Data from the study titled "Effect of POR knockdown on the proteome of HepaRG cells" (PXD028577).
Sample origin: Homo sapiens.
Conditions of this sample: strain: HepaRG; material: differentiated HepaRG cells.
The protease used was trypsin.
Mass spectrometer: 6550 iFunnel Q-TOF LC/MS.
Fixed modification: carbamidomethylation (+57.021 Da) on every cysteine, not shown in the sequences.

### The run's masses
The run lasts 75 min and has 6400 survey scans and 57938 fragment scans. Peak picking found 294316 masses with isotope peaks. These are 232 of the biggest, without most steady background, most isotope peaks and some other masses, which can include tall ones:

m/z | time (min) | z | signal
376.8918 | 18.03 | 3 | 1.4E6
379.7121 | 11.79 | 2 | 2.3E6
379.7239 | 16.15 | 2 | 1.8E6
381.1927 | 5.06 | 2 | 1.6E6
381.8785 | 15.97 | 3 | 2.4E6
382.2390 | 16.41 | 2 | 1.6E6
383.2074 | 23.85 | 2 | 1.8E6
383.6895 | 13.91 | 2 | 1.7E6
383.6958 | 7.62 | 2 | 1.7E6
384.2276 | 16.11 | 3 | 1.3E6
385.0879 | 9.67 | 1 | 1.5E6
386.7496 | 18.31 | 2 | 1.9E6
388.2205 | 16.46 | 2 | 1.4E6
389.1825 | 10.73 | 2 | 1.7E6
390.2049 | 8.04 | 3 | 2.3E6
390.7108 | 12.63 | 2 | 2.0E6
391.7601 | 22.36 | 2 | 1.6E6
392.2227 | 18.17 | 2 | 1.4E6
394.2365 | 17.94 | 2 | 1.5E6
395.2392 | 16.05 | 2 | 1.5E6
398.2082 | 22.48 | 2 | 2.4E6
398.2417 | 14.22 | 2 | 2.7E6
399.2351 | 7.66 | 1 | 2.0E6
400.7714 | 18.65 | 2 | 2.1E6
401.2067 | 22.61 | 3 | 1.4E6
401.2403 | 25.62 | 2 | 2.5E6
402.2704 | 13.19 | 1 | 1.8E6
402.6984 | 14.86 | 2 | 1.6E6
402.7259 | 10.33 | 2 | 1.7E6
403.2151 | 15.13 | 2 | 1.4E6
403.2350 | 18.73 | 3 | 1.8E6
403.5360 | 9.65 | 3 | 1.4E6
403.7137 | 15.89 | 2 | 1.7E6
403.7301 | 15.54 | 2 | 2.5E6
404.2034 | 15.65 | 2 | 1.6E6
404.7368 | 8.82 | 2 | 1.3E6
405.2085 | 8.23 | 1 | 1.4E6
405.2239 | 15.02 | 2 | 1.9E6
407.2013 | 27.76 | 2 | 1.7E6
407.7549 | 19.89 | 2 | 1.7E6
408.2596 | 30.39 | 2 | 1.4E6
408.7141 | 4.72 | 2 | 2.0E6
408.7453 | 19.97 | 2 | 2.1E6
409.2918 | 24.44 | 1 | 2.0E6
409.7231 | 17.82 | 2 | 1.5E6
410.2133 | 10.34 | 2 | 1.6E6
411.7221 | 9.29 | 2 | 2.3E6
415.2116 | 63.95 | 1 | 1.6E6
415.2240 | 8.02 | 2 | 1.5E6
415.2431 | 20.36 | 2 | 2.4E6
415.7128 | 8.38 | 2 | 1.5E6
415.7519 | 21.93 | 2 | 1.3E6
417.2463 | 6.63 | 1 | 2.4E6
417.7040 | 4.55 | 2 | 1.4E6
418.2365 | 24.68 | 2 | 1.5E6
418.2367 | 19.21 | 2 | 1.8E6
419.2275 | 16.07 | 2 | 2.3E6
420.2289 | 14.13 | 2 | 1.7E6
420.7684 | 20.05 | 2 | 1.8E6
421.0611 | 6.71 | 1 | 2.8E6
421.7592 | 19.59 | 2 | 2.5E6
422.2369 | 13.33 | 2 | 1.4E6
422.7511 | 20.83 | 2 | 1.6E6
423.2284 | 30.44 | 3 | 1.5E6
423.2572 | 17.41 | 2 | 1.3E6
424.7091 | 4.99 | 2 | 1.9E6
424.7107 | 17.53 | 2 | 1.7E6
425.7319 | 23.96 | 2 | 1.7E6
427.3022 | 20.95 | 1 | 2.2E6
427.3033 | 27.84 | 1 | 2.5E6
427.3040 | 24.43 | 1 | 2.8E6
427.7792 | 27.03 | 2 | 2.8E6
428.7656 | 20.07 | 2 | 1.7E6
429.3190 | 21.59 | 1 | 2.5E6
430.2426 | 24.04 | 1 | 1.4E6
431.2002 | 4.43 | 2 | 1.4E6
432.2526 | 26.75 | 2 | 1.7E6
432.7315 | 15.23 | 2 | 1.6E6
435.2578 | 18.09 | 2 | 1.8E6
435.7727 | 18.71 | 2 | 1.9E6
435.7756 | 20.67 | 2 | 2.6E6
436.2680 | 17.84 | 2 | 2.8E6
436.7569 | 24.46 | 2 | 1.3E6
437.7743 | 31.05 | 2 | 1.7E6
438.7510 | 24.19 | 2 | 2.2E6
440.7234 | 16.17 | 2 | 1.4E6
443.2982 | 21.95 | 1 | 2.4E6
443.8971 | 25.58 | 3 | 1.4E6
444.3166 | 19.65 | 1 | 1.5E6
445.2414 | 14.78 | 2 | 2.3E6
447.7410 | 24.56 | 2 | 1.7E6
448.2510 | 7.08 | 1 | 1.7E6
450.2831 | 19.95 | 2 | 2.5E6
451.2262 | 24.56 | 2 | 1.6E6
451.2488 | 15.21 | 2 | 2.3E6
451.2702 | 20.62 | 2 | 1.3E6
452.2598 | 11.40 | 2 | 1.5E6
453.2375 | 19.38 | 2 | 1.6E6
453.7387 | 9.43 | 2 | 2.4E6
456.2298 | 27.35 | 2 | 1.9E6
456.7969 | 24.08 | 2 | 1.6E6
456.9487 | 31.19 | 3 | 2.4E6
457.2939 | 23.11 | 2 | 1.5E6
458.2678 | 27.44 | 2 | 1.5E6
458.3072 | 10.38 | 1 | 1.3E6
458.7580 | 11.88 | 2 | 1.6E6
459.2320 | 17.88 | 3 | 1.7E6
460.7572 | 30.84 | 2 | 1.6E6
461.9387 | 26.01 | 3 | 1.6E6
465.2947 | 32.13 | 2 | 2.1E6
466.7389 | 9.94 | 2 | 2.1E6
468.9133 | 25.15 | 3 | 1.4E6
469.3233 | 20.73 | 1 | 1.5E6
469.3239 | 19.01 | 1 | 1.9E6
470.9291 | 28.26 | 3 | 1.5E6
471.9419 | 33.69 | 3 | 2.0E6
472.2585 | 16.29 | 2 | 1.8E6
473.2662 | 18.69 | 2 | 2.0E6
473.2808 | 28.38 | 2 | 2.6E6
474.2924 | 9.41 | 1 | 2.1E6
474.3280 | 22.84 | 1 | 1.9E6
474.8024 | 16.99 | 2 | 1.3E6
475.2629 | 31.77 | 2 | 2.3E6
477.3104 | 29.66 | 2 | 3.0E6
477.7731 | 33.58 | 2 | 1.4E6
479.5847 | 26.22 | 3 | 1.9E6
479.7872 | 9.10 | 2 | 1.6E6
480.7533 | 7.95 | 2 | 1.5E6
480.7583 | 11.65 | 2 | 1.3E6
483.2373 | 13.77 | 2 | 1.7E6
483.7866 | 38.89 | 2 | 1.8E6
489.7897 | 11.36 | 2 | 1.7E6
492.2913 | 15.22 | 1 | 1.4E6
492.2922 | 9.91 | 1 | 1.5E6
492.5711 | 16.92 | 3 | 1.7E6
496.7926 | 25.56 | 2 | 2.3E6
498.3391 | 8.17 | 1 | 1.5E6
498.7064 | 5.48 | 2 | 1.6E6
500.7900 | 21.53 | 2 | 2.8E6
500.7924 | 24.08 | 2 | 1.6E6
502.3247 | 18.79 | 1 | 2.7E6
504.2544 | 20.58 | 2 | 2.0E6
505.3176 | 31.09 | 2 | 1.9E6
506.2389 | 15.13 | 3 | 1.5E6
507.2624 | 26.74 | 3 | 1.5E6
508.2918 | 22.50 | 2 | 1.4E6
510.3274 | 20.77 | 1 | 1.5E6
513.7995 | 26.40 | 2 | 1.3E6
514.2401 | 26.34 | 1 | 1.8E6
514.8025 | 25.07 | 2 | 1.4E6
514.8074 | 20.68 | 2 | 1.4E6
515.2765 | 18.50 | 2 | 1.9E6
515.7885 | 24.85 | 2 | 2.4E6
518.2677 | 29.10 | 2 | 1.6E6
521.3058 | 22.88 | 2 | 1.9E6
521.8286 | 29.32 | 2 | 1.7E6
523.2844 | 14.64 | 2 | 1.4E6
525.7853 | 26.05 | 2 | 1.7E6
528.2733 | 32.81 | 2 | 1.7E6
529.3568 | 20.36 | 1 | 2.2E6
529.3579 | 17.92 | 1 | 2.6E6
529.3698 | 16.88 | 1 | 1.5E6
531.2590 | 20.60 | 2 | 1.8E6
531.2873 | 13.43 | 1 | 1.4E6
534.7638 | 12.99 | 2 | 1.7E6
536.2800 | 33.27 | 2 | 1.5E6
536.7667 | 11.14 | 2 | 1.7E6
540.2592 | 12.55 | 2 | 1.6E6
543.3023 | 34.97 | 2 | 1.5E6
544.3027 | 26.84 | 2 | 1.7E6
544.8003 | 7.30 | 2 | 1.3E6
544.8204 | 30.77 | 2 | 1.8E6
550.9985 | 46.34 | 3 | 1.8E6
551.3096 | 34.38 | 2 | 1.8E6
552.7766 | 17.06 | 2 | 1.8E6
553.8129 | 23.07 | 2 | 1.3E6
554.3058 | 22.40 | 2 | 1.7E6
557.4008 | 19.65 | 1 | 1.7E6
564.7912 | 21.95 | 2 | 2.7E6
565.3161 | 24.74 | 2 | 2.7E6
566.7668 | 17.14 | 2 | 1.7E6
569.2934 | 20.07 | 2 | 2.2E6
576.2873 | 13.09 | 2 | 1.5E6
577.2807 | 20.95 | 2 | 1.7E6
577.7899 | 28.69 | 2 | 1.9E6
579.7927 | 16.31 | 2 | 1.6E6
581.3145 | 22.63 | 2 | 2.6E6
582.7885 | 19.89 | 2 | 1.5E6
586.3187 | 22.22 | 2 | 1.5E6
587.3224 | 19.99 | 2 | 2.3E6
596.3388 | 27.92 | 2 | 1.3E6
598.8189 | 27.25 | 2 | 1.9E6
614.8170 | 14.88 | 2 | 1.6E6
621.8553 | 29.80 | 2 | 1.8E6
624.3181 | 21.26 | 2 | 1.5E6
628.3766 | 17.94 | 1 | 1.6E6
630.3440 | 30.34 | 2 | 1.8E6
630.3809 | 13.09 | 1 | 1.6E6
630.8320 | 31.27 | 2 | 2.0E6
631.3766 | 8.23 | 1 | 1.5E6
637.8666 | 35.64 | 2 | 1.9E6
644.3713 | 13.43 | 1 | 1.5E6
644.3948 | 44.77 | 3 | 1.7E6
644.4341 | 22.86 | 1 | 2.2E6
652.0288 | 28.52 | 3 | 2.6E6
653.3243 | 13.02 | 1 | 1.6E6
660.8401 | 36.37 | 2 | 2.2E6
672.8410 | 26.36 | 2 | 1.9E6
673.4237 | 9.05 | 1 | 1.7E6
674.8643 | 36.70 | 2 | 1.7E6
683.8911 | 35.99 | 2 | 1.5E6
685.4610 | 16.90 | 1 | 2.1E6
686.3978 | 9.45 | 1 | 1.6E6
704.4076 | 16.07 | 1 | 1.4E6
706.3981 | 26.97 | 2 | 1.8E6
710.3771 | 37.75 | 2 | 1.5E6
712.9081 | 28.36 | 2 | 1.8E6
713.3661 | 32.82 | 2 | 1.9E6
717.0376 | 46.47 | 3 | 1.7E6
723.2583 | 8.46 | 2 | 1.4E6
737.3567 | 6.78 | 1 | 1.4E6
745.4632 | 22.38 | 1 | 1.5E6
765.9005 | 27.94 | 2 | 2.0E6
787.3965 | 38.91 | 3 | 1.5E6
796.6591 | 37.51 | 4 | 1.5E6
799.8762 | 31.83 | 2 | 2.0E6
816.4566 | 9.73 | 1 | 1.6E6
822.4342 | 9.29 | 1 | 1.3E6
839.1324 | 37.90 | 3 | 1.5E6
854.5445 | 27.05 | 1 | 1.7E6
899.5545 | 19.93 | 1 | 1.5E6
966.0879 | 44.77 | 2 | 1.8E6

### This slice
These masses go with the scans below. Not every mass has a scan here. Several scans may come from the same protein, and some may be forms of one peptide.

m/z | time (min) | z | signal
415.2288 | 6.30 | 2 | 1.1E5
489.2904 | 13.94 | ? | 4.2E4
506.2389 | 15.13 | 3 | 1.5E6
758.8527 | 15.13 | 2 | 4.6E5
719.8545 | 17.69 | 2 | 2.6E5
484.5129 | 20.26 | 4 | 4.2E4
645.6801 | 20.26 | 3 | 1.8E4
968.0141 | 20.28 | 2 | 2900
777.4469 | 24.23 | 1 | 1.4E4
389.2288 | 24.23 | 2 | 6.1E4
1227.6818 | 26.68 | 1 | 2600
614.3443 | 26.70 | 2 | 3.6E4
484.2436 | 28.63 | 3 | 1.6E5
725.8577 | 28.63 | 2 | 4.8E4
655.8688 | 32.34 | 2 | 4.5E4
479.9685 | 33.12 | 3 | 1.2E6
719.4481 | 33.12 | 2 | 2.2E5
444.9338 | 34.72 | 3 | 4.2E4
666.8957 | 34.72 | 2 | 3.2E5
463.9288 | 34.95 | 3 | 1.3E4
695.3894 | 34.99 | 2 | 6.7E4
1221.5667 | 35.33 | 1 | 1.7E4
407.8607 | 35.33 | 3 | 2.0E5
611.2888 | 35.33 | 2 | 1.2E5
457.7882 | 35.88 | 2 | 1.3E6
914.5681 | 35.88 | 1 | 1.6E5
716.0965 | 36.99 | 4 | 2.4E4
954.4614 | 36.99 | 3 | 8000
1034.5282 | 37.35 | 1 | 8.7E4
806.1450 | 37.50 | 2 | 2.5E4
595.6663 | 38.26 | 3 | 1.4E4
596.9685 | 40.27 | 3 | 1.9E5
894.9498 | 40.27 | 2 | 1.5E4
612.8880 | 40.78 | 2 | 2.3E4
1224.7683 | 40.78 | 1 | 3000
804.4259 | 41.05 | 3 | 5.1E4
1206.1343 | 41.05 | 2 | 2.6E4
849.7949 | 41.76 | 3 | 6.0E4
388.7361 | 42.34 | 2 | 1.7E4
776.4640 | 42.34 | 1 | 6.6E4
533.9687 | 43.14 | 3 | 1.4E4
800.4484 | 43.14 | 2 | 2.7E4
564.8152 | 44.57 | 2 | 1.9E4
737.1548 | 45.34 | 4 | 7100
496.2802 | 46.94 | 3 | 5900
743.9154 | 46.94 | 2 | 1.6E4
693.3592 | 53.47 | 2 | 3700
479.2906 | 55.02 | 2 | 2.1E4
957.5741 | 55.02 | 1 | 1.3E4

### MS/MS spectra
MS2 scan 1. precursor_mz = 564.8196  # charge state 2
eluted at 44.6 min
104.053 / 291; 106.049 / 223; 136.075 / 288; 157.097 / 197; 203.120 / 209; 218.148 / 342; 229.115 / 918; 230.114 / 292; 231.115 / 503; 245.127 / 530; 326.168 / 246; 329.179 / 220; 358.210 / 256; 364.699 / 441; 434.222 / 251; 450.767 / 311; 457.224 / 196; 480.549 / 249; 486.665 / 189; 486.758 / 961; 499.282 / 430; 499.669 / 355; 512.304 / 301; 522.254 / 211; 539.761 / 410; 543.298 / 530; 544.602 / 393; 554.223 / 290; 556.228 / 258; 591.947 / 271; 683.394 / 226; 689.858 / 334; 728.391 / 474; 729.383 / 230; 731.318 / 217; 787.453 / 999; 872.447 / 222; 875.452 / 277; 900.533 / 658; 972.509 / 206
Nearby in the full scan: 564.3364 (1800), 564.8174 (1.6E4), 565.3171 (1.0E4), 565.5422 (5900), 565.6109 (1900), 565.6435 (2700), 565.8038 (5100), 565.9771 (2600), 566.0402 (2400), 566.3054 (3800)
Top hit: VELLDRLDR
Certainty: 75%
Close rivals: other (confidence 25%)
From: Microtubule cross-linking factor 1 (MTCL1, Q9Y4B5), if the peptide is right
Peak labels: 229.115 b2 | 450.767 y7^2 | 787.453 y6 | 900.533 y7

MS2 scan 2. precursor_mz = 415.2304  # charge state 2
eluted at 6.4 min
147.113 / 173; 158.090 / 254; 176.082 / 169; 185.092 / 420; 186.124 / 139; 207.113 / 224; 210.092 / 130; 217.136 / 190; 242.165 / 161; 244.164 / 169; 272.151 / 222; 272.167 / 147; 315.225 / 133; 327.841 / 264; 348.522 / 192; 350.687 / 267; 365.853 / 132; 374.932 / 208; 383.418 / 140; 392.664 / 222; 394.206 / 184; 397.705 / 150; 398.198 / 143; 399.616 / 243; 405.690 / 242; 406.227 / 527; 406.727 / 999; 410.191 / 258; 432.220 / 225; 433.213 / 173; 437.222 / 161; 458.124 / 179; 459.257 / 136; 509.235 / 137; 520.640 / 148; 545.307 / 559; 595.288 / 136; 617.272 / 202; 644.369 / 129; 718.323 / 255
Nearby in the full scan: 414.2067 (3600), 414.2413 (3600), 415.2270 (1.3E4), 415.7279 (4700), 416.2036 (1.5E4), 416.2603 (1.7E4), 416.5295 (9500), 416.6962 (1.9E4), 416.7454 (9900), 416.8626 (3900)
Top hit: NAVIGNNK
Certainty: 99%
Close rivals: -
From: Armadillo repeat-containing protein 8 (ARMC8, Q8IUR7)
Peak labels: 147.113 y1 | 158.090 a2 | 406.227 parent-H2O^2 | 432.220 y4 | 545.307 y5 | 644.369 y6

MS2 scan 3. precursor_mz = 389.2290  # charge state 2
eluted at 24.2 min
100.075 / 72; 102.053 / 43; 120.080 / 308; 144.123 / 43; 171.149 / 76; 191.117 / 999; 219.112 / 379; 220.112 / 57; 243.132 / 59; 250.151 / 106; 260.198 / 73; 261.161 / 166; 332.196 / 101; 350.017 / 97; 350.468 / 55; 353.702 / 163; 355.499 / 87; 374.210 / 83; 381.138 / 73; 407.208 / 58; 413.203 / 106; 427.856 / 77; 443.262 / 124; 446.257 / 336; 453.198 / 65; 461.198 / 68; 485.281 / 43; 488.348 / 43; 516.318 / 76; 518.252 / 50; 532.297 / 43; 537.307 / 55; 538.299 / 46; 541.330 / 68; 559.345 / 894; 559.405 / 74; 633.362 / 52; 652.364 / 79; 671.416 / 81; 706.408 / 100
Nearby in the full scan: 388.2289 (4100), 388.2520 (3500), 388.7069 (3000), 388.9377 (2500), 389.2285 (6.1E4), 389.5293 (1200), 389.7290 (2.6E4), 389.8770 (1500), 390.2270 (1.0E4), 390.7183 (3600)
Top hit: AFLGELK
Certainty: 90%
Close rivals: -
From: DNA-dependent protein kinase catalytic subunit (PRKDC, P78527)
Peak labels: 120.080 immonium F | 191.117 a2 | 219.112 b2 | 243.132 int. EL | 260.198 y2 | 261.161 int. FL | 332.196 b3 | 446.257 y4 | 518.252 b5 | 541.330 y5-H2O | 559.345 y5 | 706.408 y6

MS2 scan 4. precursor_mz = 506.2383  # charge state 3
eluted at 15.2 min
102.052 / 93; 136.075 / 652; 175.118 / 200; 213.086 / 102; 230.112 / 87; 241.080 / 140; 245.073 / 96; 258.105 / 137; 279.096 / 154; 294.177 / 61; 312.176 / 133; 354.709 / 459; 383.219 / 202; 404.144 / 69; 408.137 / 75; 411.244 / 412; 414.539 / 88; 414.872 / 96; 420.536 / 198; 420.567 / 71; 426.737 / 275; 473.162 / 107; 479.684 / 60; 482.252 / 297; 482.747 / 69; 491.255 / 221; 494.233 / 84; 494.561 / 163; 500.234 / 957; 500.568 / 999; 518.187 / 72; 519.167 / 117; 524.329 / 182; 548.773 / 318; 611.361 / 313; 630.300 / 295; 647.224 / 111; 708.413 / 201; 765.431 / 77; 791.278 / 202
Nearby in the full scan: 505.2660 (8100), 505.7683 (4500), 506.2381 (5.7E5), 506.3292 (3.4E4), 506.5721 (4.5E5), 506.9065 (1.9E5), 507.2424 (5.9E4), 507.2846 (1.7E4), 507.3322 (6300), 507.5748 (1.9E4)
Top hit: QEYDESGPSIVHR
Certainty: 99%
Close rivals: -
From: Actin, cytoplasmic 2 (ACTG1, P63261) (or a close relative)
Peak labels: 136.075 immonium Y | 175.118 y1 | 230.112 a2 | 241.080 b2-NH3 | 258.105 b2 | 279.096 int. YD | 312.176 y2 | 354.709 y6^2 | 383.219 y7^2 | 404.144 b3-NH3 | 408.137 int. EYD | 411.244 y3 | 420.536 y11^3 | 426.737 y8^2 | 482.252 y9-H2O^2 | 482.747 y9-NH3^2 | 491.255 y9^2 | 500.234 parent-H2O^3 | 500.568 parent-H2O^3+i | 518.187 b4-H2O | 519.167 b4-NH3 | 524.329 y4 | 548.773 y10^2 | 611.361 y5 | 630.300 y11^2 | 647.224 b5-H2O | 708.413 y6 | 765.431 y7 | 791.278 b7-H2O

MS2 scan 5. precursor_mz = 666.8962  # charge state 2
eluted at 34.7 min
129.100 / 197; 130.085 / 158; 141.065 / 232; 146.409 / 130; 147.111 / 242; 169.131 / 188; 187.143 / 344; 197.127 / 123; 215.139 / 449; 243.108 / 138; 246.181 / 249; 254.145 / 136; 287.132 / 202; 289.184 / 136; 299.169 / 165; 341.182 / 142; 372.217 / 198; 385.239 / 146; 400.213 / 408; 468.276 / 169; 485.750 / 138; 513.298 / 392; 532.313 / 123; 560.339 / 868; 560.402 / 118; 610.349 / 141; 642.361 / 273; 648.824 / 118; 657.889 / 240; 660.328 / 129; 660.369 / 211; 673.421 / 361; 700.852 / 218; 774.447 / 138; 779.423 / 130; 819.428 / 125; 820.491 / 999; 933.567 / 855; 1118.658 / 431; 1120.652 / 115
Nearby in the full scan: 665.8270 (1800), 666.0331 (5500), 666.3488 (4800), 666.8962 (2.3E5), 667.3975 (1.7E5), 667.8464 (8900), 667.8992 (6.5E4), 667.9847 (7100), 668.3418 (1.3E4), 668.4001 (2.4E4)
Top hit: LTGQLFLGGSIVK
Certainty: 99%
Close rivals: -
From: Methanethiol oxidase (SELENBP1, Q13228)
Peak labels: 129.100 y1-H2O | 130.085 y1-NH3 | 147.111 y1 | 187.143 a2 | 197.127 b2-H2O | 215.139 b2 | 246.181 y2 | 254.145 b3-H2O | 287.132 int. TGQ | 299.169 int. GQL | 400.213 b4 | 513.298 b5 | 560.339 y6 | 610.349 y12^2 | 642.361 b6-H2O | 657.889 parent-H2O^2 | 660.369 b6 | 673.421 y7 | 820.491 y8 | 933.567 y9 | 1118.658 y11

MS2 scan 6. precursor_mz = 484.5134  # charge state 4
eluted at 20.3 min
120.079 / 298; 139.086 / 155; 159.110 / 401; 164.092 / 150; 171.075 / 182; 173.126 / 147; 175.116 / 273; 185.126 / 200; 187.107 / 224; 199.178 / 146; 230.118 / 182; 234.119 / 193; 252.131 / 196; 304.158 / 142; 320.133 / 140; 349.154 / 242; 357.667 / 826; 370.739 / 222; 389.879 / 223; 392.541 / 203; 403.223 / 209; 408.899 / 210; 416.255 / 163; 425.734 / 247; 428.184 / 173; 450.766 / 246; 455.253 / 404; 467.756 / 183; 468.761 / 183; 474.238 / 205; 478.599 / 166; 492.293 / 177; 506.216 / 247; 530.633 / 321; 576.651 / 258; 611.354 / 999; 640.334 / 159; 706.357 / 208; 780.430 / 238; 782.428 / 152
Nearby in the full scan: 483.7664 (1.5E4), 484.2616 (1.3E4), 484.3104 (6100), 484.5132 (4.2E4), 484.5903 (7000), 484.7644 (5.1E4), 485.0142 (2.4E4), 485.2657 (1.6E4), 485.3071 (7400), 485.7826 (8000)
Top hit: [-17.0265]-QPHRPDPGRPVGLEQLR
Certainty: 90%
Close rivals: -
From: Acireductone dioxygenase (ADI1, Q9BV57)
Peak labels: 175.116 y1 | 349.154 b6-NH3^2 | 357.667 b6^2 | 416.255 y3 | 478.599 y13^3 | 530.633 y14^3 | 611.354 y11^2

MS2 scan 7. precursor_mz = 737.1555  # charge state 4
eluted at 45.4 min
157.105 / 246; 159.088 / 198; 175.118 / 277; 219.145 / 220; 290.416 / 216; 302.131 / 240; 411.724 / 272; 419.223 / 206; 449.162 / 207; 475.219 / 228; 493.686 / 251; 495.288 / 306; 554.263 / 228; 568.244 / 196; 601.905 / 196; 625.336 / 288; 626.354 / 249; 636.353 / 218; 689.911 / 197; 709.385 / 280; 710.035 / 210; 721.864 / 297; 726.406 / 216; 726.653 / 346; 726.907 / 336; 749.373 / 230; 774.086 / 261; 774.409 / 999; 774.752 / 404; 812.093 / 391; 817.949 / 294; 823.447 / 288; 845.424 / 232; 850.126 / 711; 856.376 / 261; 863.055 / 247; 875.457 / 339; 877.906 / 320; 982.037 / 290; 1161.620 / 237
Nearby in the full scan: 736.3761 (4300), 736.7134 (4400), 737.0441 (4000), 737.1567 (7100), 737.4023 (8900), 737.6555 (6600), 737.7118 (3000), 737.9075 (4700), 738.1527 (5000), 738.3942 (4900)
Top hit: [+43.0058]-GGLKLNPNFLVDFGKEPLGPALAHELR
Certainty: 25%
Close rivals: GGLK[+43.0058]LNPNFLVDFGKEPLGPALAHELR (confidence 10%); other (confidence 65%)
The peaks do not settle the modification site.
From: Methanethiol oxidase (SELENBP1, Q13228), if the peptide is right
Peak labels for the first candidate: 157.105 y1-H2O | 175.118 y1 | 419.223 b8^2 | 495.288 b5-NH3 | 625.336 y5 | 626.354 b6 | 774.086 y21^3 | 774.409 b22^3 | 812.093 y22^3 | 817.949 y15^2 | 875.457 y16^2

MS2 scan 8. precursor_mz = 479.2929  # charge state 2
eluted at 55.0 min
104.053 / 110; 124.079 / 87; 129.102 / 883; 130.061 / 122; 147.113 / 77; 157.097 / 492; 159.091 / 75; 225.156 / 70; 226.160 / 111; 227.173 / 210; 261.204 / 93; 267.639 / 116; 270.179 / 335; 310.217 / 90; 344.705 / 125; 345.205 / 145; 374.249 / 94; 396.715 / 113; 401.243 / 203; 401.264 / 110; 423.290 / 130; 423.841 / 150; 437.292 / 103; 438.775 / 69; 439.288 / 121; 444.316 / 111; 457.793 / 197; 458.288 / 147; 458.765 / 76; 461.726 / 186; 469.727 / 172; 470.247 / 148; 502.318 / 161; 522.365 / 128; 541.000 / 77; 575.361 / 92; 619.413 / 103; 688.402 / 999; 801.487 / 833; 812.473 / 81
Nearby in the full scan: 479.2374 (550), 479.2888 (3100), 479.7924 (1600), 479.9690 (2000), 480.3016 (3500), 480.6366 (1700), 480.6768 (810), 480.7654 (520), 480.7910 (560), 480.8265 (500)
Top hit: [+43.0058]-IIWELIK
Certainty: 85%
Close rivals: other (confidence 15%)
From: Isocitrate dehydrogenase [NADP] cytoplasmic (IDH1, O75874)
Peak labels: 129.102 a1 | 147.113 y1 | 157.097 b1 | 159.091 immonium W | 227.173 int. LI | 270.179 b2 | 344.705 y5^2 | 401.243 y6^2 | 502.318 y4 | 688.402 y5 | 801.487 y6

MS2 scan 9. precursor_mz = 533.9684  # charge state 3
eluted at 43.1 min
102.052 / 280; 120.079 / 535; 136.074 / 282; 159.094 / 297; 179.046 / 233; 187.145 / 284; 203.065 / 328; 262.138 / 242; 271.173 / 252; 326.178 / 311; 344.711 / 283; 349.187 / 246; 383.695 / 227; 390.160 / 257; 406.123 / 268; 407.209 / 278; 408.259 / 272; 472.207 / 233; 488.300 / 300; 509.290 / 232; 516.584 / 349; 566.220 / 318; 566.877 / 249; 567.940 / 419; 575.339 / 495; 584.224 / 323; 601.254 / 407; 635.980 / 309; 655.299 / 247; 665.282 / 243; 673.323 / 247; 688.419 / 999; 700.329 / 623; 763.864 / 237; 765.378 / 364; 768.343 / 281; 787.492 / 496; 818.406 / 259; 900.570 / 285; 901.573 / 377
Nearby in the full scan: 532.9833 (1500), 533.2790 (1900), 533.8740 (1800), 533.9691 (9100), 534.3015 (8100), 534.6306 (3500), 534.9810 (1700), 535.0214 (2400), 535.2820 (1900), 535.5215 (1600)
Top hit: SDQVNGVLVLSLLDK
Certainty: 99%
Close rivals: -
From: Caveolae-associated protein 1 (CAVIN1, Q6NZI2)
Peak labels: 203.065 b2 | 262.138 y2 | 344.711 y6^2 | 488.300 y4 | 575.339 y5 | 584.224 b6-NH3 | 601.254 b6 | 688.419 y6 | 700.329 b7 | 787.492 y7 | 900.570 y8

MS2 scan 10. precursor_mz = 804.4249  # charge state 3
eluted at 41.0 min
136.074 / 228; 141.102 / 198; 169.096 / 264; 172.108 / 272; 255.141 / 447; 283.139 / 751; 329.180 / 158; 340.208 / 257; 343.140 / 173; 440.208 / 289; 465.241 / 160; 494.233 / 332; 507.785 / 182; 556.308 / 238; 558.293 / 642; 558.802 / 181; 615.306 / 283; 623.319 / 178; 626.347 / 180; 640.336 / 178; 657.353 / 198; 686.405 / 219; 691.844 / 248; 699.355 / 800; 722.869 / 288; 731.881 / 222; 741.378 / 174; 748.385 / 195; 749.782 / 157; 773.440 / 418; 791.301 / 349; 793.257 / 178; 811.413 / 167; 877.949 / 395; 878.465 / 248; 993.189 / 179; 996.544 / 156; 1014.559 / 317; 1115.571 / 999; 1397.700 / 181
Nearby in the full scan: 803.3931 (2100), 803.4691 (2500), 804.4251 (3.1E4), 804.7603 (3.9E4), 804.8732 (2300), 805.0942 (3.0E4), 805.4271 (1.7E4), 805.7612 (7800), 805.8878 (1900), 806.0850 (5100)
Top hit: AVASLNTPFIPANPNMSPLESIK
Certainty: 90%
Close rivals: -
From: Bifunctional epoxide hydrolase 2 (EPHX2, P34913)
Peak labels: 141.102 int. PA-CO | 169.096 int. PA | 283.139 int. PAN | 329.180 b4 | 343.140 int. PNM | 494.233 int. PANPN | 556.308 b6 | 558.293 y10^2 | 615.306 y11^2 | 640.336 b7-NH3 | 657.353 b7 | 686.405 y6 | 699.355 y13^2 | 773.440 y7 | 877.949 y16^2 | 996.544 b10-H2O | 1014.559 b10 | 1115.571 y10 | 1397.700 y13

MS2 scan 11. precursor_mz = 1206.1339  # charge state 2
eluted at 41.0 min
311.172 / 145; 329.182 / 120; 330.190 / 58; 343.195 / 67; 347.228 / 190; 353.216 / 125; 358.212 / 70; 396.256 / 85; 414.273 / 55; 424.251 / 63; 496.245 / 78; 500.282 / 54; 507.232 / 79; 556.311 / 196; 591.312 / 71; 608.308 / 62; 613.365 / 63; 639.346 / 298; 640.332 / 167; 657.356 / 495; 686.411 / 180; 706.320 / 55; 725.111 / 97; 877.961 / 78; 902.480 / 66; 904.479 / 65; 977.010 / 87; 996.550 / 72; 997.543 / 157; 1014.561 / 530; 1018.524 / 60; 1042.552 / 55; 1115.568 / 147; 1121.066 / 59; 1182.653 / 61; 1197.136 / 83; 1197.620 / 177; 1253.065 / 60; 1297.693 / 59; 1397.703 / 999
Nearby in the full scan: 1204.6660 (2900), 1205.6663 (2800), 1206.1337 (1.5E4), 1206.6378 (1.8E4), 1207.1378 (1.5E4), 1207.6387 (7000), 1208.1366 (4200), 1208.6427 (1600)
The same neutral mass as scan 10, in a different charge state and at about the same time. Recurring here: that scan's b4, b6, b7, b10, y6, y10, y13 and y16^2.
Top hit: AVASLNTPFIPANPNMSPLESIK
Certainty: 99%
Close rivals: -
From: Bifunctional epoxide hydrolase 2 (EPHX2, P34913)
Peak labels: 311.172 b4-H2O | 329.182 b4 | 347.228 y3 | 358.212 int. PFI | 424.251 b5-H2O | 556.311 b6 | 639.346 b7-H2O | 640.332 b7-NH3 | 657.356 b7 | 686.411 y6 | 877.961 y16^2 | 904.479 y8 | 996.550 b10-H2O | 997.543 b10-NH3 | 1014.561 b10 | 1018.524 y9 | 1115.568 y10 | 1121.066 y21^2 | 1182.653 b12 | 1197.136 parent-H2O^2 | 1197.620 parent-NH3^2 | 1397.703 y13

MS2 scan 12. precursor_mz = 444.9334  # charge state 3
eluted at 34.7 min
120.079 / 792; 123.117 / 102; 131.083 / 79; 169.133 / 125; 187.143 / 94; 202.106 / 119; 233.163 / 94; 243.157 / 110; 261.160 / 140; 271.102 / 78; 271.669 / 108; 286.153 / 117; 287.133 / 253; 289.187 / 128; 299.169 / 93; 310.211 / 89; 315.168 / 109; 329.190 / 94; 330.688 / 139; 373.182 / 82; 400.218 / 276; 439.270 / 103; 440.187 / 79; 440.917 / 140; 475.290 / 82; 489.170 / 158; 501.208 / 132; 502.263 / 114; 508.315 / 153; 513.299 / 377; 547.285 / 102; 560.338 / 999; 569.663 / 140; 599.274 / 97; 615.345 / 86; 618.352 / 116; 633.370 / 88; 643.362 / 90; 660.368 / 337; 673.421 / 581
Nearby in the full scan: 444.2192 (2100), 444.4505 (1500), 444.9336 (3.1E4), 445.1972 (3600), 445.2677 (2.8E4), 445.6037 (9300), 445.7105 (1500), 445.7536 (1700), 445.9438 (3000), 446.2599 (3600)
The same neutral mass as scan 5, in a different charge state and at about the same time. Recurring here: scan 5's b4, b5, b6, y6 and y7.
Top hit: LTGQLFLGGSIVK
Certainty: 90%
Close rivals: -
From: Methanethiol oxidase (SELENBP1, Q13228)
Peak labels: 120.079 immonium F | 187.143 a2 | 233.163 int. LF-CO | 243.157 y5-H2O^2 | 261.160 int. LF | 271.669 y6-H2O^2 | 287.133 int. TGQ | 299.169 int. GQL | 400.218 b4 | 513.299 b5 | 560.338 y6 | 660.368 b6 | 673.421 y7

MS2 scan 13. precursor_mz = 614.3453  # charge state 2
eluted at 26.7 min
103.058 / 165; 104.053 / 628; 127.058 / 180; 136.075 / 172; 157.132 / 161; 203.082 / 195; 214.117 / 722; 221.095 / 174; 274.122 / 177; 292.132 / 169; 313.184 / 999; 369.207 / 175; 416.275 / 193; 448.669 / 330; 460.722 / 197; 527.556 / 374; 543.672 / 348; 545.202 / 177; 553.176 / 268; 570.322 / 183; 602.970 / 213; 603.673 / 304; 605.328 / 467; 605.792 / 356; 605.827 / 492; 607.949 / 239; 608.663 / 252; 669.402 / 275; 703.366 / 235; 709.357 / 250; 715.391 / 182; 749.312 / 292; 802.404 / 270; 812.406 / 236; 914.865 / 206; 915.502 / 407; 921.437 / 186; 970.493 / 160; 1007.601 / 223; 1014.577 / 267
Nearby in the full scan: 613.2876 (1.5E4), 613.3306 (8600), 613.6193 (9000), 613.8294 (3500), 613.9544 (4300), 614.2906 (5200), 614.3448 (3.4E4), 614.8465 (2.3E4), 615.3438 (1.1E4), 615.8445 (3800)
Top hit: VNVTVRPGLAMA
Certainty: 99%
Close rivals: -
From: D-dopachrome decarboxylase (DDT, P30046) (or a close relative)
Peak labels: 104.053 immonium M | 214.117 b2 | 221.095 y2 | 274.122 y3-H2O | 292.132 y3 | 313.184 b3 | 605.827 parent-NH3^2 | 669.402 b6 | 715.391 y7 | 915.502 y9 | 1007.601 b10 | 1014.577 y10

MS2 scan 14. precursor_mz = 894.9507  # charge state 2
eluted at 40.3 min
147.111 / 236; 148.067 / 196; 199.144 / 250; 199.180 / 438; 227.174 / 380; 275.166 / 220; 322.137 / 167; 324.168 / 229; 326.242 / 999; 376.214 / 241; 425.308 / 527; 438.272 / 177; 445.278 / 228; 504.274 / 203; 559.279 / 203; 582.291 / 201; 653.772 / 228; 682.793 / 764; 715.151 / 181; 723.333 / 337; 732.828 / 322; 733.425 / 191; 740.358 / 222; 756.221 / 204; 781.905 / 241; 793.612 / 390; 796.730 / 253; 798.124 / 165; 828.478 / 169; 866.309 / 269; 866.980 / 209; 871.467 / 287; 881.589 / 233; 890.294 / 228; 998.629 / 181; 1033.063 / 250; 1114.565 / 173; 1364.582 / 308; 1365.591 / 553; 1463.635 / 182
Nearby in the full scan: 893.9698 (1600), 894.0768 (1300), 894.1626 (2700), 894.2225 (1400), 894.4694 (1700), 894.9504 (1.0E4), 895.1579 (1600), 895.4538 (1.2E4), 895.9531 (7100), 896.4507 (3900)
Top hit: LLVVPMDGSHWFTMR
Certainty: 90%
Close rivals: -
From: UDP-glucuronosyltransferase 1A9 (UGT1A9, O60656)
Peak labels: 199.180 a2 | 227.174 b2 | 326.242 b3 | 425.308 b4 | 682.793 y11^2 | 723.333 y5-NH3 | 740.358 y5 | 1364.582 y11 | 1463.635 y12

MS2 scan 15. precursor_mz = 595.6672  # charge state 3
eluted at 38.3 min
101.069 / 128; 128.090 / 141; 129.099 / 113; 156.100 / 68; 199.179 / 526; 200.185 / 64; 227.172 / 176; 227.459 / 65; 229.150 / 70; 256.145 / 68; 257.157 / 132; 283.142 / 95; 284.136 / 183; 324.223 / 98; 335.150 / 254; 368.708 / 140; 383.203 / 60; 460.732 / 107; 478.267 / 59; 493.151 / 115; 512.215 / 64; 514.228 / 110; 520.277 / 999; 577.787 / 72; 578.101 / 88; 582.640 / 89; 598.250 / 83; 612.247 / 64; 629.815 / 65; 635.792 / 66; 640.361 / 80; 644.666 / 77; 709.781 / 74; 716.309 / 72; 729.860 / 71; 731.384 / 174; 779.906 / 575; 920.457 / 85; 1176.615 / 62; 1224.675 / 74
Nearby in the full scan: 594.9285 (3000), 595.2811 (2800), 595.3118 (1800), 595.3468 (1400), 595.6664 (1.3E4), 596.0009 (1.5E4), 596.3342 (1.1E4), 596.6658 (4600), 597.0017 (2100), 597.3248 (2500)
Top hit: LIPWVQKPIIFDCR
Certainty: 75%
Close rivals: other (confidence 25%)
From: Prohibitin 1 (PHB1, P35232), if the peptide is right
Peak labels: 101.069 immonium Q | 199.179 a2 | 227.172 b2 | 324.223 b3 | 335.150 y2 | 383.203 int. PWV | 460.732 y7^2 | 731.384 y11^2 | 779.906 y12^2 | 920.457 y7 | 1176.615 y9

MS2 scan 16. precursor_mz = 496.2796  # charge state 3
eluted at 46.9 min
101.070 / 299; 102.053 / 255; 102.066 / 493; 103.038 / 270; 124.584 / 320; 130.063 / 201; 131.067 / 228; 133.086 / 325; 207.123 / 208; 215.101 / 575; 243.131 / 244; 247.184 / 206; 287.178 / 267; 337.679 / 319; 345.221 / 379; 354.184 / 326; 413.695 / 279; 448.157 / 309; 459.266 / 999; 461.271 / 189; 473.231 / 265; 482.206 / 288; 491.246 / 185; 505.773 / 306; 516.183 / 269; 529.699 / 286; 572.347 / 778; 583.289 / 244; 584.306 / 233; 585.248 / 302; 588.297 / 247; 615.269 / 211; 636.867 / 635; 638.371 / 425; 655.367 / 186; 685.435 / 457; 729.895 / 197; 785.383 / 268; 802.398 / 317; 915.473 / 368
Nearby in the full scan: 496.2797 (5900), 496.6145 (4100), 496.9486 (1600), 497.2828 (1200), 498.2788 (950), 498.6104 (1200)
Top hit: VDPLFTELLNGIR
Certainty: 90%
Close rivals: -
From: Stalled ribosome sensor GCN1 (GCN1, Q92616)
Peak labels: 102.053 immonium E | 215.101 b2 | 345.221 y3 | 459.266 y4 | 491.246 int. LFTE | 572.347 y5 | 588.297 int. PLFTE | 636.867 y11^2 | 685.435 y6 | 802.398 b7 | 915.473 b8

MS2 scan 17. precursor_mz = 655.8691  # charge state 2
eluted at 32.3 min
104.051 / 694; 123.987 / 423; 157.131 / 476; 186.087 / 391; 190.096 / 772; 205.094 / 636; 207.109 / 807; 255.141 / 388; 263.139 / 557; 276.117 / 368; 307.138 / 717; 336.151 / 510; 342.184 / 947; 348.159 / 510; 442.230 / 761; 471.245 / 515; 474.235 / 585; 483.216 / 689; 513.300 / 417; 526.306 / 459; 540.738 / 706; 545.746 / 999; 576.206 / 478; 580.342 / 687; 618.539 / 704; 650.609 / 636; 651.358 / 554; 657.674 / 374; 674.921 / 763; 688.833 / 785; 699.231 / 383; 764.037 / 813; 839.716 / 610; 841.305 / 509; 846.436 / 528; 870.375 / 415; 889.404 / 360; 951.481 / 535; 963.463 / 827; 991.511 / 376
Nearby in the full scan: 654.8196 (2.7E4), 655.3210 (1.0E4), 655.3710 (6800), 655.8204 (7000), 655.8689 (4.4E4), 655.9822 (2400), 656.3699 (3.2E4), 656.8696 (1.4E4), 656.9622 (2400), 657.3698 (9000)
Top hit: not identified

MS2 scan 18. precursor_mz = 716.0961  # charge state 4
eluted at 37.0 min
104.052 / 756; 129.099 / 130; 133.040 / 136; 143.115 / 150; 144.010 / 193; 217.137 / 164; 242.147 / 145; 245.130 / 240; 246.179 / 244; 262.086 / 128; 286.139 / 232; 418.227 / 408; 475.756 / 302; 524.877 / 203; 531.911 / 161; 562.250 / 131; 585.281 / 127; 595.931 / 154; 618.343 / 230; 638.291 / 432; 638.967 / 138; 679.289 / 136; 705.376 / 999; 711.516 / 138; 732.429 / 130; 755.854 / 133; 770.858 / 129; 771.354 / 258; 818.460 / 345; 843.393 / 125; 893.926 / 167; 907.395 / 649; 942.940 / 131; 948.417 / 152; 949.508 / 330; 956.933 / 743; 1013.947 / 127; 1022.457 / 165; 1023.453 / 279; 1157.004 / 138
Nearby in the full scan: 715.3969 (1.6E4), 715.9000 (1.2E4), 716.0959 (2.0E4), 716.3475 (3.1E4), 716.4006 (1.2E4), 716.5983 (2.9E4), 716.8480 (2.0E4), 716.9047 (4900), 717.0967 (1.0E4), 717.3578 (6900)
Top hit: CELAFLHTSHCLASGEVMISSLGDVK
Certainty: 90%
Close rivals: -
From: Methanethiol oxidase (SELENBP1, Q13228)
Peak labels: 104.052 immonium M | 133.040 a1 | 217.137 int. MI-CO | 245.130 int. MI | 246.179 y2 | 262.086 a2 | 286.139 int. GEV | 418.227 y4 | 562.250 b15^3 | 618.343 y6 | 638.291 b17^3 | 705.376 y7 | 770.858 b13^2 | 818.460 y8 | 907.395 b16^2 | 949.508 y9 | 956.933 b17^2 | 1022.457 b18^2 | 1157.004 b21-H2O^2

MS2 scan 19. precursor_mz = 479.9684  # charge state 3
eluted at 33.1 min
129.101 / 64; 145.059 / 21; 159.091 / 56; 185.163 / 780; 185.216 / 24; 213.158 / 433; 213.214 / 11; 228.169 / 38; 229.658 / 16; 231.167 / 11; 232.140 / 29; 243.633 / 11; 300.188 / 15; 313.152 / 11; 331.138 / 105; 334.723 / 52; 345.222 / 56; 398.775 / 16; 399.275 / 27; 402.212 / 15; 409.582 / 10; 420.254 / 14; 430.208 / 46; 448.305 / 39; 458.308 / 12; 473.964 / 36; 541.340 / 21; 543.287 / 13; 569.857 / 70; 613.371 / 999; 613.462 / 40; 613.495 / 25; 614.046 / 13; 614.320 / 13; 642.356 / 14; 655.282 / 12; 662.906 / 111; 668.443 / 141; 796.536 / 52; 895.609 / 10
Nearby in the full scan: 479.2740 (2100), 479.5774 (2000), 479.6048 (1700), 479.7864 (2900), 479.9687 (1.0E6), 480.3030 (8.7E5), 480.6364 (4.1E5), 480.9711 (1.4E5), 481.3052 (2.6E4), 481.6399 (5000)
Top hit: LVSGWVKPIIIGR
Certainty: 99%
Close rivals: -
From: Isocitrate dehydrogenase [NADP] cytoplasmic (IDH1, O75874)
Peak labels: 145.059 int. SG | 159.091 immonium W | 185.163 a2 | 213.158 b2 | 228.169 int. VK | 229.658 y4^2 | 232.140 y2 | 300.188 b3 | 331.138 int. SGW | 334.723 y6^2 | 345.222 y3 | 398.775 y7^2 | 430.208 int. VSGW | 448.305 y8^2 | 458.308 y4 | 473.964 parent-H2O^3 | 541.340 y9^2 | 543.287 b5 | 569.857 y10^2 | 613.371 y11^2 | 642.356 b6 | 662.906 y12^2 | 668.443 y6 | 796.536 y7 | 895.609 y8

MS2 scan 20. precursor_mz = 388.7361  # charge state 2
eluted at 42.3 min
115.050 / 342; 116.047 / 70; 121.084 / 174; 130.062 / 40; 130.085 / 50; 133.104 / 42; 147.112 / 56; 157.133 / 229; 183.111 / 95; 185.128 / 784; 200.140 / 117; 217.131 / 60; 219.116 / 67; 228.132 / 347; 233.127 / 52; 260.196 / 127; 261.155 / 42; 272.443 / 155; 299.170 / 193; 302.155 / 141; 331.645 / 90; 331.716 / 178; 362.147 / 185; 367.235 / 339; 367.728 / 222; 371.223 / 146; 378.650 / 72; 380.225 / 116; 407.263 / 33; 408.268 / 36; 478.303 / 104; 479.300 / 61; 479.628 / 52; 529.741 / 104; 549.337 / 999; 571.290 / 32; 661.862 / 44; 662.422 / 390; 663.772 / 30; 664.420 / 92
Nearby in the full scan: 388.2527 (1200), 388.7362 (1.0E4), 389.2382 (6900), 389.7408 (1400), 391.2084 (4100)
Top hit: [+43.0058]-ALAAFLK
Certainty: 85%
Close rivals: other (confidence 15%)
From: Small ribosomal subunit protein eS19 (RPS19, P39019)
Peak labels: 115.050 b1 | 130.085 y1-NH3 | 147.112 y1 | 157.133 int. LA-CO | 185.128 int. LA | 200.140 a2 | 228.132 b2 | 260.196 y2 | 299.170 b3 | 331.716 y6^2 | 380.225 parent-NH3^2 | 407.263 y3 | 478.303 y4 | 549.337 y5 | 662.422 y6

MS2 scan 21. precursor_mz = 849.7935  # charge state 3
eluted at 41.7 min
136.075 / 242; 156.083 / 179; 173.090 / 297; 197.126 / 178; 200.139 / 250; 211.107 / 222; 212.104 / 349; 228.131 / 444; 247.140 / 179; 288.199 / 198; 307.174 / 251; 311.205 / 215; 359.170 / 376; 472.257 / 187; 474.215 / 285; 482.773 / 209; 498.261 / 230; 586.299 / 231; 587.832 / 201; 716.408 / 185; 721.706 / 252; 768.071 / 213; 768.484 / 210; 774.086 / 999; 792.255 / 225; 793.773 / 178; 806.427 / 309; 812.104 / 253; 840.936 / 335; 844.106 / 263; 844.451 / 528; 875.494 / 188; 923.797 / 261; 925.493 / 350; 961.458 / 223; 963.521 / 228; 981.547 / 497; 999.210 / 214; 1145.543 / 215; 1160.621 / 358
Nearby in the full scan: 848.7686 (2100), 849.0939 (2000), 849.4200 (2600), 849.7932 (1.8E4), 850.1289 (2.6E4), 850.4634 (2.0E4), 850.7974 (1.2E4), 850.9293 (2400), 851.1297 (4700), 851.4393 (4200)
Top hit: LNPNFLVDFGKEPLGPALAHELR
Certainty: 60%
Close rivals: other (confidence 40%)
From: Methanethiol oxidase (SELENBP1, Q13228), if the peptide is right
Peak labels: 200.139 a2 | 211.107 b2-NH3 | 228.131 b2 | 288.199 y2 | 307.174 b3-H2O | 359.170 int. PNF | 586.299 b5 | 844.106 parent-NH3^3 | 963.521 y9 | 981.547 y18^2 | 1160.621 y21^2

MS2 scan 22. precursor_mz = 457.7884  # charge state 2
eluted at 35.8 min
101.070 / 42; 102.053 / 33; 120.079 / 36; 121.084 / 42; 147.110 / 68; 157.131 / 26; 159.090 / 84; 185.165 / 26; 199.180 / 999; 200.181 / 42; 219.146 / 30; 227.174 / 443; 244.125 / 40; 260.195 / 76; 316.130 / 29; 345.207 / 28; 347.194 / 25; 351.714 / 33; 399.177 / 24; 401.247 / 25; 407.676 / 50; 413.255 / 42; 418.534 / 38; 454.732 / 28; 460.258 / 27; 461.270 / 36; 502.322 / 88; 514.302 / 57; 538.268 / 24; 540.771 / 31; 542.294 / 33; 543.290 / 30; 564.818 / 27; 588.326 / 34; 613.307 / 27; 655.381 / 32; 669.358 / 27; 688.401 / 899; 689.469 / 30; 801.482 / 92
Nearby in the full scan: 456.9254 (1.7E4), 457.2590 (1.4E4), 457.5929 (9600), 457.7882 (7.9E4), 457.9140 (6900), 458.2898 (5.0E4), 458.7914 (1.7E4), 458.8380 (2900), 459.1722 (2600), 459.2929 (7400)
Against scan 8, this peptide measures about 43.01 Da lighter. Shared peaks include that scan's y4, y5, y6 and y6^2. Moved by the same mass: that scan's b2 to 227.174.
Top hit: IIWELIK
Certainty: 99%
Close rivals: -
From: Isocitrate dehydrogenase [NADP] cytoplasmic (IDH1, O75874)
Peak labels: 102.053 immonium E | 159.090 immonium W | 199.180 a2 | 227.174 b2 | 260.195 y2 | 316.130 int. WE | 401.247 y6^2 | 413.255 b3 | 502.322 y4 | 514.302 a4 | 542.294 b4 | 655.381 b5 | 688.401 y5 | 801.482 y6

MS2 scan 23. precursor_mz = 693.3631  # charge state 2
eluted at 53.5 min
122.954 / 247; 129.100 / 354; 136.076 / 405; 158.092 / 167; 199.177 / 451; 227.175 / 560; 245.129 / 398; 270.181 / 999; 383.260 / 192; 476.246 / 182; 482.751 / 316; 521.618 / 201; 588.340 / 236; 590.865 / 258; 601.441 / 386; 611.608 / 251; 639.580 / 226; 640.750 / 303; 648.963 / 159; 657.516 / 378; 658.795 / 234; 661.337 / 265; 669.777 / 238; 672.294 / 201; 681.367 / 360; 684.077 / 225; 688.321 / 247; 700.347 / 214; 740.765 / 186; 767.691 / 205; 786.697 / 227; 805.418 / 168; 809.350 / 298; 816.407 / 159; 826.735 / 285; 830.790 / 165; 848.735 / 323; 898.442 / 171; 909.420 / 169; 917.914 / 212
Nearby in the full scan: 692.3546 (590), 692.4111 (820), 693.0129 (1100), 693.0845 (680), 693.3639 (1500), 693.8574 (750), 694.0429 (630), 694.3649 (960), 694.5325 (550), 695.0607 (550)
Top hit: no peptide assigned

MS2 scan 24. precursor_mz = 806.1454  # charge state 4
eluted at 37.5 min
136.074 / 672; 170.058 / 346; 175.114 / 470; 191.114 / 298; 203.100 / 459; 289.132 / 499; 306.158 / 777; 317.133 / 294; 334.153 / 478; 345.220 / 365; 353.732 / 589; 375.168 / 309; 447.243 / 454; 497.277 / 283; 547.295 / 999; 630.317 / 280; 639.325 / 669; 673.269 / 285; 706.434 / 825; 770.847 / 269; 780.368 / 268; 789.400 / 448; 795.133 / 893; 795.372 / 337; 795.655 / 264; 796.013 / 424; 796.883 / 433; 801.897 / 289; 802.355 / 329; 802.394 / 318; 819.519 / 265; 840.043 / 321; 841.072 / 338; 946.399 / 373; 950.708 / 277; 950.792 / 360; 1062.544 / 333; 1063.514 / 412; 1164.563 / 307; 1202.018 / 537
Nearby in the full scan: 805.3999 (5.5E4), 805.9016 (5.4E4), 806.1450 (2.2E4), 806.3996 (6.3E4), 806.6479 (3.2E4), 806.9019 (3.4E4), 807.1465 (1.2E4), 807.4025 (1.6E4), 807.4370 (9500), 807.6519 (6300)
Top hit: TTGIVMDSGDGVTHTVPIYEGYALPHAILR + a calcium ion in place of two protons (+37.947 Da) (site open)
Certainty: 40%
Close rivals: other (confidence 60%)
From: Actin, cytoplasmic 2 (ACTG1, P63261) (or a close relative), if the peptide is right
Peak labels: 136.074 immonium Y | 203.100 b2 | 630.317 y11-H2O^2 | 639.325 y11^2 | 706.434 y6 | 801.897 parent-NH3^4 | 819.519 y7 | 1202.018 b23^2

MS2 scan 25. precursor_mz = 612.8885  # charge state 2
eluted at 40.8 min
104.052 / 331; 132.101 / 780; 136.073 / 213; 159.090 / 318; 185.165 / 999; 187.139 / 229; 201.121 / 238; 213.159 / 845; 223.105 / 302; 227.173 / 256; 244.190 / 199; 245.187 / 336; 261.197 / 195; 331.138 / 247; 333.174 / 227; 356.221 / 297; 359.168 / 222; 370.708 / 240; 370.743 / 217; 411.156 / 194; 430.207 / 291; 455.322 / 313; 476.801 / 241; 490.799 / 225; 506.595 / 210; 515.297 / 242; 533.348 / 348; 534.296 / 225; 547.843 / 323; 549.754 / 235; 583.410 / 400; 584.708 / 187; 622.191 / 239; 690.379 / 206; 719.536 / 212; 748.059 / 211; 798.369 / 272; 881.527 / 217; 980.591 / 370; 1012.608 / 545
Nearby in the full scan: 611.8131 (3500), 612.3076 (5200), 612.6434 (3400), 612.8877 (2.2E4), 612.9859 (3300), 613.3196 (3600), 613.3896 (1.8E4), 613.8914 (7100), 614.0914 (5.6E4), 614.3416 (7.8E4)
Against scan 19, the neutral mass is about 213.12 Da lighter. Recurring here: scan 19's b2. Shifted by that mass: scan 19's y3 to 132.101 (y1 here), y4 to 245.187 (y2 here), y6 to 455.322 (y4 here), y7 to 583.410 (y5 here).
Top hit: LVSGWVKPIII
Certainty: 99%
Close rivals: -
From: Isocitrate dehydrogenase [NADP] cytoplasmic (IDH1, O75874)
Peak labels: 132.101 y1 | 159.090 immonium W | 185.165 a2 | 213.159 b2 | 227.173 y2-H2O | 245.187 y2 | 331.138 int. SGW | 430.207 int. VSGW | 455.322 y4 | 490.799 b9^2 | 583.410 y5 | 980.591 b9 | 1012.608 y9

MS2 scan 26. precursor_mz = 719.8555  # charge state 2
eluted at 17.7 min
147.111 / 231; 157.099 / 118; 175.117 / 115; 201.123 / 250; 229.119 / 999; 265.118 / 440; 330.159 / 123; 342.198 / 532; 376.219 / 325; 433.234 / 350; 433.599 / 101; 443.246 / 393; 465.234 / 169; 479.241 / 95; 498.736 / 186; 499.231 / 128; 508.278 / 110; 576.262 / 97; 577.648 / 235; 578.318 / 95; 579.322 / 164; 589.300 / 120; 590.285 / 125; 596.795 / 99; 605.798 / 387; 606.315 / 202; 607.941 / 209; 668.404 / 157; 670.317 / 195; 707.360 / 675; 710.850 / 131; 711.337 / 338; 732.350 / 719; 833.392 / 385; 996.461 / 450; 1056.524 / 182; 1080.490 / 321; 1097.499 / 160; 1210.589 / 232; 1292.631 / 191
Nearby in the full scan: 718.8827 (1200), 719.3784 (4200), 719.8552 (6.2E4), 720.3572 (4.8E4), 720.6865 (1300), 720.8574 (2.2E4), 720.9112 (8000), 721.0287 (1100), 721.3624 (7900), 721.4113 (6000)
Top hit: VEITYTPSDGTQK
Certainty: 99%
Close rivals: -
From: Isocitrate dehydrogenase [NADP] cytoplasmic (IDH1, O75874)
Peak labels: 147.111 y1 | 201.123 a2 | 229.119 b2 | 265.118 int. TY | 342.198 b3 | 376.219 y3 | 433.234 y4 | 443.246 b4 | 498.736 y9^2 | 578.318 a5 | 596.795 y11-H2O^2 | 605.798 y11^2 | 606.315 b5 | 670.317 y12^2 | 707.360 b6 | 710.850 parent-H2O^2 | 711.337 parent-NH3^2 | 732.350 y7 | 833.392 y8 | 996.461 y9 | 1080.490 y10-NH3 | 1097.499 y10 | 1210.589 y11

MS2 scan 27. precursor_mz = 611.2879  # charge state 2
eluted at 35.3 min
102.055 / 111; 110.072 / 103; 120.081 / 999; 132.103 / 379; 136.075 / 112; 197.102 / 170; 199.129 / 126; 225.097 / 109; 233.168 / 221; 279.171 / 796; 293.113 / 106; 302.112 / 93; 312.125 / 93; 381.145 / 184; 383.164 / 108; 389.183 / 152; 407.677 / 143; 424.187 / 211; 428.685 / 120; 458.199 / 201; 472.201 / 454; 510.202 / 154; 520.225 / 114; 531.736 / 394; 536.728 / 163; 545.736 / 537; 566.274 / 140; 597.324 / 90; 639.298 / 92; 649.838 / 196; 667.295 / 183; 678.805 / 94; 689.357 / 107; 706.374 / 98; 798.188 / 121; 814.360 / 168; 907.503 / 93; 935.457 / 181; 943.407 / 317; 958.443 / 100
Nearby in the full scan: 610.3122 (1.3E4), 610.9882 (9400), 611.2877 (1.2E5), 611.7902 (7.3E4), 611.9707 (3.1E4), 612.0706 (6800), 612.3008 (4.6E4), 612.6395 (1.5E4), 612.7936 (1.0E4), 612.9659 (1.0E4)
Top hit: SHSAHFFEFL
Certainty: 99%
Close rivals: -
From: D-dopachrome decarboxylase (DDT, P30046) (or a close relative)
Peak labels: 102.055 immonium E | 110.072 immonium H | 120.081 immonium F | 132.103 y1 | 197.102 a2 | 225.097 b2 | 279.171 y2 | 312.125 b3 | 383.164 b4 | 407.677 b7^2 | 424.187 int. FFE | 472.201 b8^2 | 520.225 b5 | 536.728 b9-H2O^2 | 545.736 b9^2 | 639.298 a6 | 667.295 b6 | 814.360 b7 | 943.407 b8

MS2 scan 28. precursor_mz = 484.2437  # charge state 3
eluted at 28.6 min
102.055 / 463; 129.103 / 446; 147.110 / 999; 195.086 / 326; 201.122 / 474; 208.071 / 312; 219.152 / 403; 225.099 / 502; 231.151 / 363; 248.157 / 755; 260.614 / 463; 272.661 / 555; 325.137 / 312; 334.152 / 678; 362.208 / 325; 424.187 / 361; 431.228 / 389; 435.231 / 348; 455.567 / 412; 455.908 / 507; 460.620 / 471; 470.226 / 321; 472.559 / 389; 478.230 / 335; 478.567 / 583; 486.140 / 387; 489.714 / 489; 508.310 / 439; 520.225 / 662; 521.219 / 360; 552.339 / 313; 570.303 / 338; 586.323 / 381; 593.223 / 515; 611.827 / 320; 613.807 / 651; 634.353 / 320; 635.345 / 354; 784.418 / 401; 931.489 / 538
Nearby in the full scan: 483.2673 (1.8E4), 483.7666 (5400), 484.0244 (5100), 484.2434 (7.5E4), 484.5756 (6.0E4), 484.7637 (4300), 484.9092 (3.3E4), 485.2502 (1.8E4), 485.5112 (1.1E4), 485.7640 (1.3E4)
Compared with scan 27, this peptide measures about 229.15 Da heavier. Recurring here: scan 27's b2 and b5. Moved by the same mass: scan 27's y2 to 508.310 (y4 here).
Top hit: SHSAHFFEFLTK
Certainty: 99%
Close rivals: -
From: D-dopachrome decarboxylase (DDT, P30046) (or a close relative)
Peak labels: 102.055 immonium E | 129.103 y1-H2O | 147.110 y1 | 225.099 b2 | 248.157 y2 | 260.614 b5^2 | 334.152 b6^2 | 362.208 int. FLT | 424.187 int. FFE | 478.230 parent-H2O^3 | 478.567 parent-NH3^3 | 508.310 y4 | 520.225 b5 | 570.303 y9^2 | 613.807 y10^2 | 784.418 y6 | 931.489 y7

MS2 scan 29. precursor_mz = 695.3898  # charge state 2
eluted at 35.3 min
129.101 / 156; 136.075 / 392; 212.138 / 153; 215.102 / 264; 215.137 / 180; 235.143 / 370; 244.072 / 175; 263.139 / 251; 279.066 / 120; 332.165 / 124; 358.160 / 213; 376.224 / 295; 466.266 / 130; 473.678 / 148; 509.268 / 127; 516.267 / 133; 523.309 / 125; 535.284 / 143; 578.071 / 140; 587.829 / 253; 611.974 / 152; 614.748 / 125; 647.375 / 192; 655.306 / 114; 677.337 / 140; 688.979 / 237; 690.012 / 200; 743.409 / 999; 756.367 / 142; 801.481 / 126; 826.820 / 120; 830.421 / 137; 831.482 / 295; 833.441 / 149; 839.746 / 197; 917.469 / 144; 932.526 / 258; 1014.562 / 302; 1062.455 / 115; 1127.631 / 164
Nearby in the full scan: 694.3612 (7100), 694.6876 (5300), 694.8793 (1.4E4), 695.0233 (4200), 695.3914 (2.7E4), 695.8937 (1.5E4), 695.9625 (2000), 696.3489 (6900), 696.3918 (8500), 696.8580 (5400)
Top hit: YVISAIPPTLGMK
Certainty: 90%
Close rivals: -
From: Amine oxidase [flavin-containing] B (MAOB, P27338)
Peak labels: 129.101 y1-H2O | 136.075 immonium Y | 235.143 a2 | 263.139 b2 | 376.224 b3 | 466.266 int. PPTLG | 647.375 b6 | 743.409 y7 | 1014.562 y10

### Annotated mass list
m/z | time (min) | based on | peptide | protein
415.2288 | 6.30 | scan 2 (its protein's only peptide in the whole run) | NAVIGNNK | ARMC8 (rests on one peptide)
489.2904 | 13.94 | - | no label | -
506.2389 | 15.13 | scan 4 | QEYDESGPSIVHR | ACTG1 (or a close relative)
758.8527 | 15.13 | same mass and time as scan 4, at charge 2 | QEYDESGPSIVHR | ACTG1 (or a close relative)
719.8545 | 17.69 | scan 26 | VEITYTPSDGTQK | IDH1
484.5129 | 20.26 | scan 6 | [-17.0265]-QPHRPDPGRPVGLEQLR | ADI1
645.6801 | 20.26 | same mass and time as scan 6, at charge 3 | [-17.0265]-QPHRPDPGRPVGLEQLR | ADI1
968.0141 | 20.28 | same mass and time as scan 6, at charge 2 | [-17.0265]-QPHRPDPGRPVGLEQLR | ADI1
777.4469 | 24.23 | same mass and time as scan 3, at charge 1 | AFLGELK | PRKDC
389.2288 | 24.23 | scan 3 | AFLGELK | PRKDC
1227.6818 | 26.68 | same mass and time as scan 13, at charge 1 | VNVTVRPGLAMA | DDT (or a close relative)
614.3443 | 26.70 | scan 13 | VNVTVRPGLAMA | DDT (or a close relative)
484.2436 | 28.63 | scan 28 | SHSAHFFEFLTK | DDT (or a close relative)
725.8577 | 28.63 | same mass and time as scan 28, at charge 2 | SHSAHFFEFLTK | DDT (or a close relative)
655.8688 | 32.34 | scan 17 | no label | -
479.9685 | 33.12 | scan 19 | LVSGWVKPIIIGR | IDH1
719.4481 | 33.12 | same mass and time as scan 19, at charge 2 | LVSGWVKPIIIGR | IDH1
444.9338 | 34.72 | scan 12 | LTGQLFLGGSIVK | SELENBP1
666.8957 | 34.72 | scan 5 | LTGQLFLGGSIVK | SELENBP1
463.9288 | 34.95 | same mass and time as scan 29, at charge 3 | YVISAIPPTLGMK | MAOB
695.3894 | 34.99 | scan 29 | YVISAIPPTLGMK | MAOB
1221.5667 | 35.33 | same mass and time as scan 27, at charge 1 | SHSAHFFEFL | DDT (or a close relative)
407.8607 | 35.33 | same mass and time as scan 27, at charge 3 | SHSAHFFEFL | DDT (or a close relative)
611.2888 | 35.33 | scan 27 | SHSAHFFEFL | DDT (or a close relative)
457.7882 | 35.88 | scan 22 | IIWELIK | IDH1
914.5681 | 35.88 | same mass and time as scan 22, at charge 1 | IIWELIK | IDH1
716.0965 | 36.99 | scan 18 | CELAFLHTSHCLASGEVMISSLGDVK | SELENBP1
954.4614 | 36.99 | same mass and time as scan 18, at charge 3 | CELAFLHTSHCLASGEVMISSLGDVK | SELENBP1
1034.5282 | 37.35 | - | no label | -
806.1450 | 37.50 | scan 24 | TTGIVMDSGDGVTHTVPIYEGYALPHAILR, carrying a calcium ion in place of two protons (+37.947 Da) at an undetermined site (only a guess) | ACTG1 (or a close relative), if the peptide is right
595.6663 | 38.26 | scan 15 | LIPWVQKPIIFDCR (uncertain) | PHB1, if the peptide is right
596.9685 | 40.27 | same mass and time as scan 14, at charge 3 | LLVVPMDGSHWFTMR | UGT1A9
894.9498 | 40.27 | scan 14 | LLVVPMDGSHWFTMR | UGT1A9
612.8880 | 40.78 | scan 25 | LVSGWVKPIII | IDH1
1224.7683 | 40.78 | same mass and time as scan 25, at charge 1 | LVSGWVKPIII | IDH1
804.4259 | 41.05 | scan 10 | AVASLNTPFIPANPNMSPLESIK | EPHX2
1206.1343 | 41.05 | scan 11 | AVASLNTPFIPANPNMSPLESIK | EPHX2
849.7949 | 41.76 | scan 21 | LNPNFLVDFGKEPLGPALAHELR (uncertain) | SELENBP1, if the peptide is right
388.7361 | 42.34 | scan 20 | [+43.0058]-ALAAFLK | RPS19
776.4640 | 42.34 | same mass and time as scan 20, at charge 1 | [+43.0058]-ALAAFLK | RPS19
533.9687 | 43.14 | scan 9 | SDQVNGVLVLSLLDK | CAVIN1
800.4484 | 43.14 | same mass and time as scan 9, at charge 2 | SDQVNGVLVLSLLDK | CAVIN1
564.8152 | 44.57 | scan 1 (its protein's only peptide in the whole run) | VELLDRLDR (uncertain) | MTCL1, if the peptide is right (rests on one peptide)
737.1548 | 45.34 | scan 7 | [+43.0058]-GGLKLNPNFLVDFGKEPLGPALAHELR (only a guess) | SELENBP1, if the peptide is right
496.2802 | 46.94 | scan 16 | VDPLFTELLNGIR | GCN1
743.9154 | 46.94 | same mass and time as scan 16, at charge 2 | VDPLFTELLNGIR | GCN1
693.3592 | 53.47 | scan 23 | no label | -
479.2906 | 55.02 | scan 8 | [+43.0058]-IIWELIK | IDH1
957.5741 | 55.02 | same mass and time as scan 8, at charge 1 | [+43.0058]-IIWELIK | IDH1

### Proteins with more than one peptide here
- Scans 5, 12 and 18: 2 peptides of Methanethiol oxidase (SELENBP1, Q13228). These scans cover residues 131-156 and 345-357 of its 472 residues. Scans 7 and 21 may belong here too.
- Scans 8, 19, 22, 25 and 26: 4 peptides of Isocitrate dehydrogenase [NADP] cytoplasmic (IDH1, O75874). These scans cover residues 21-27, 120-132 and 152-164 of its 414 residues.
- Scans 13, 27 and 28: 3 peptides of D-dopachrome decarboxylase (DDT, P30046). These scans cover residues 38-49 and 76-87 of its 118 residues. Each could also come from a close relative.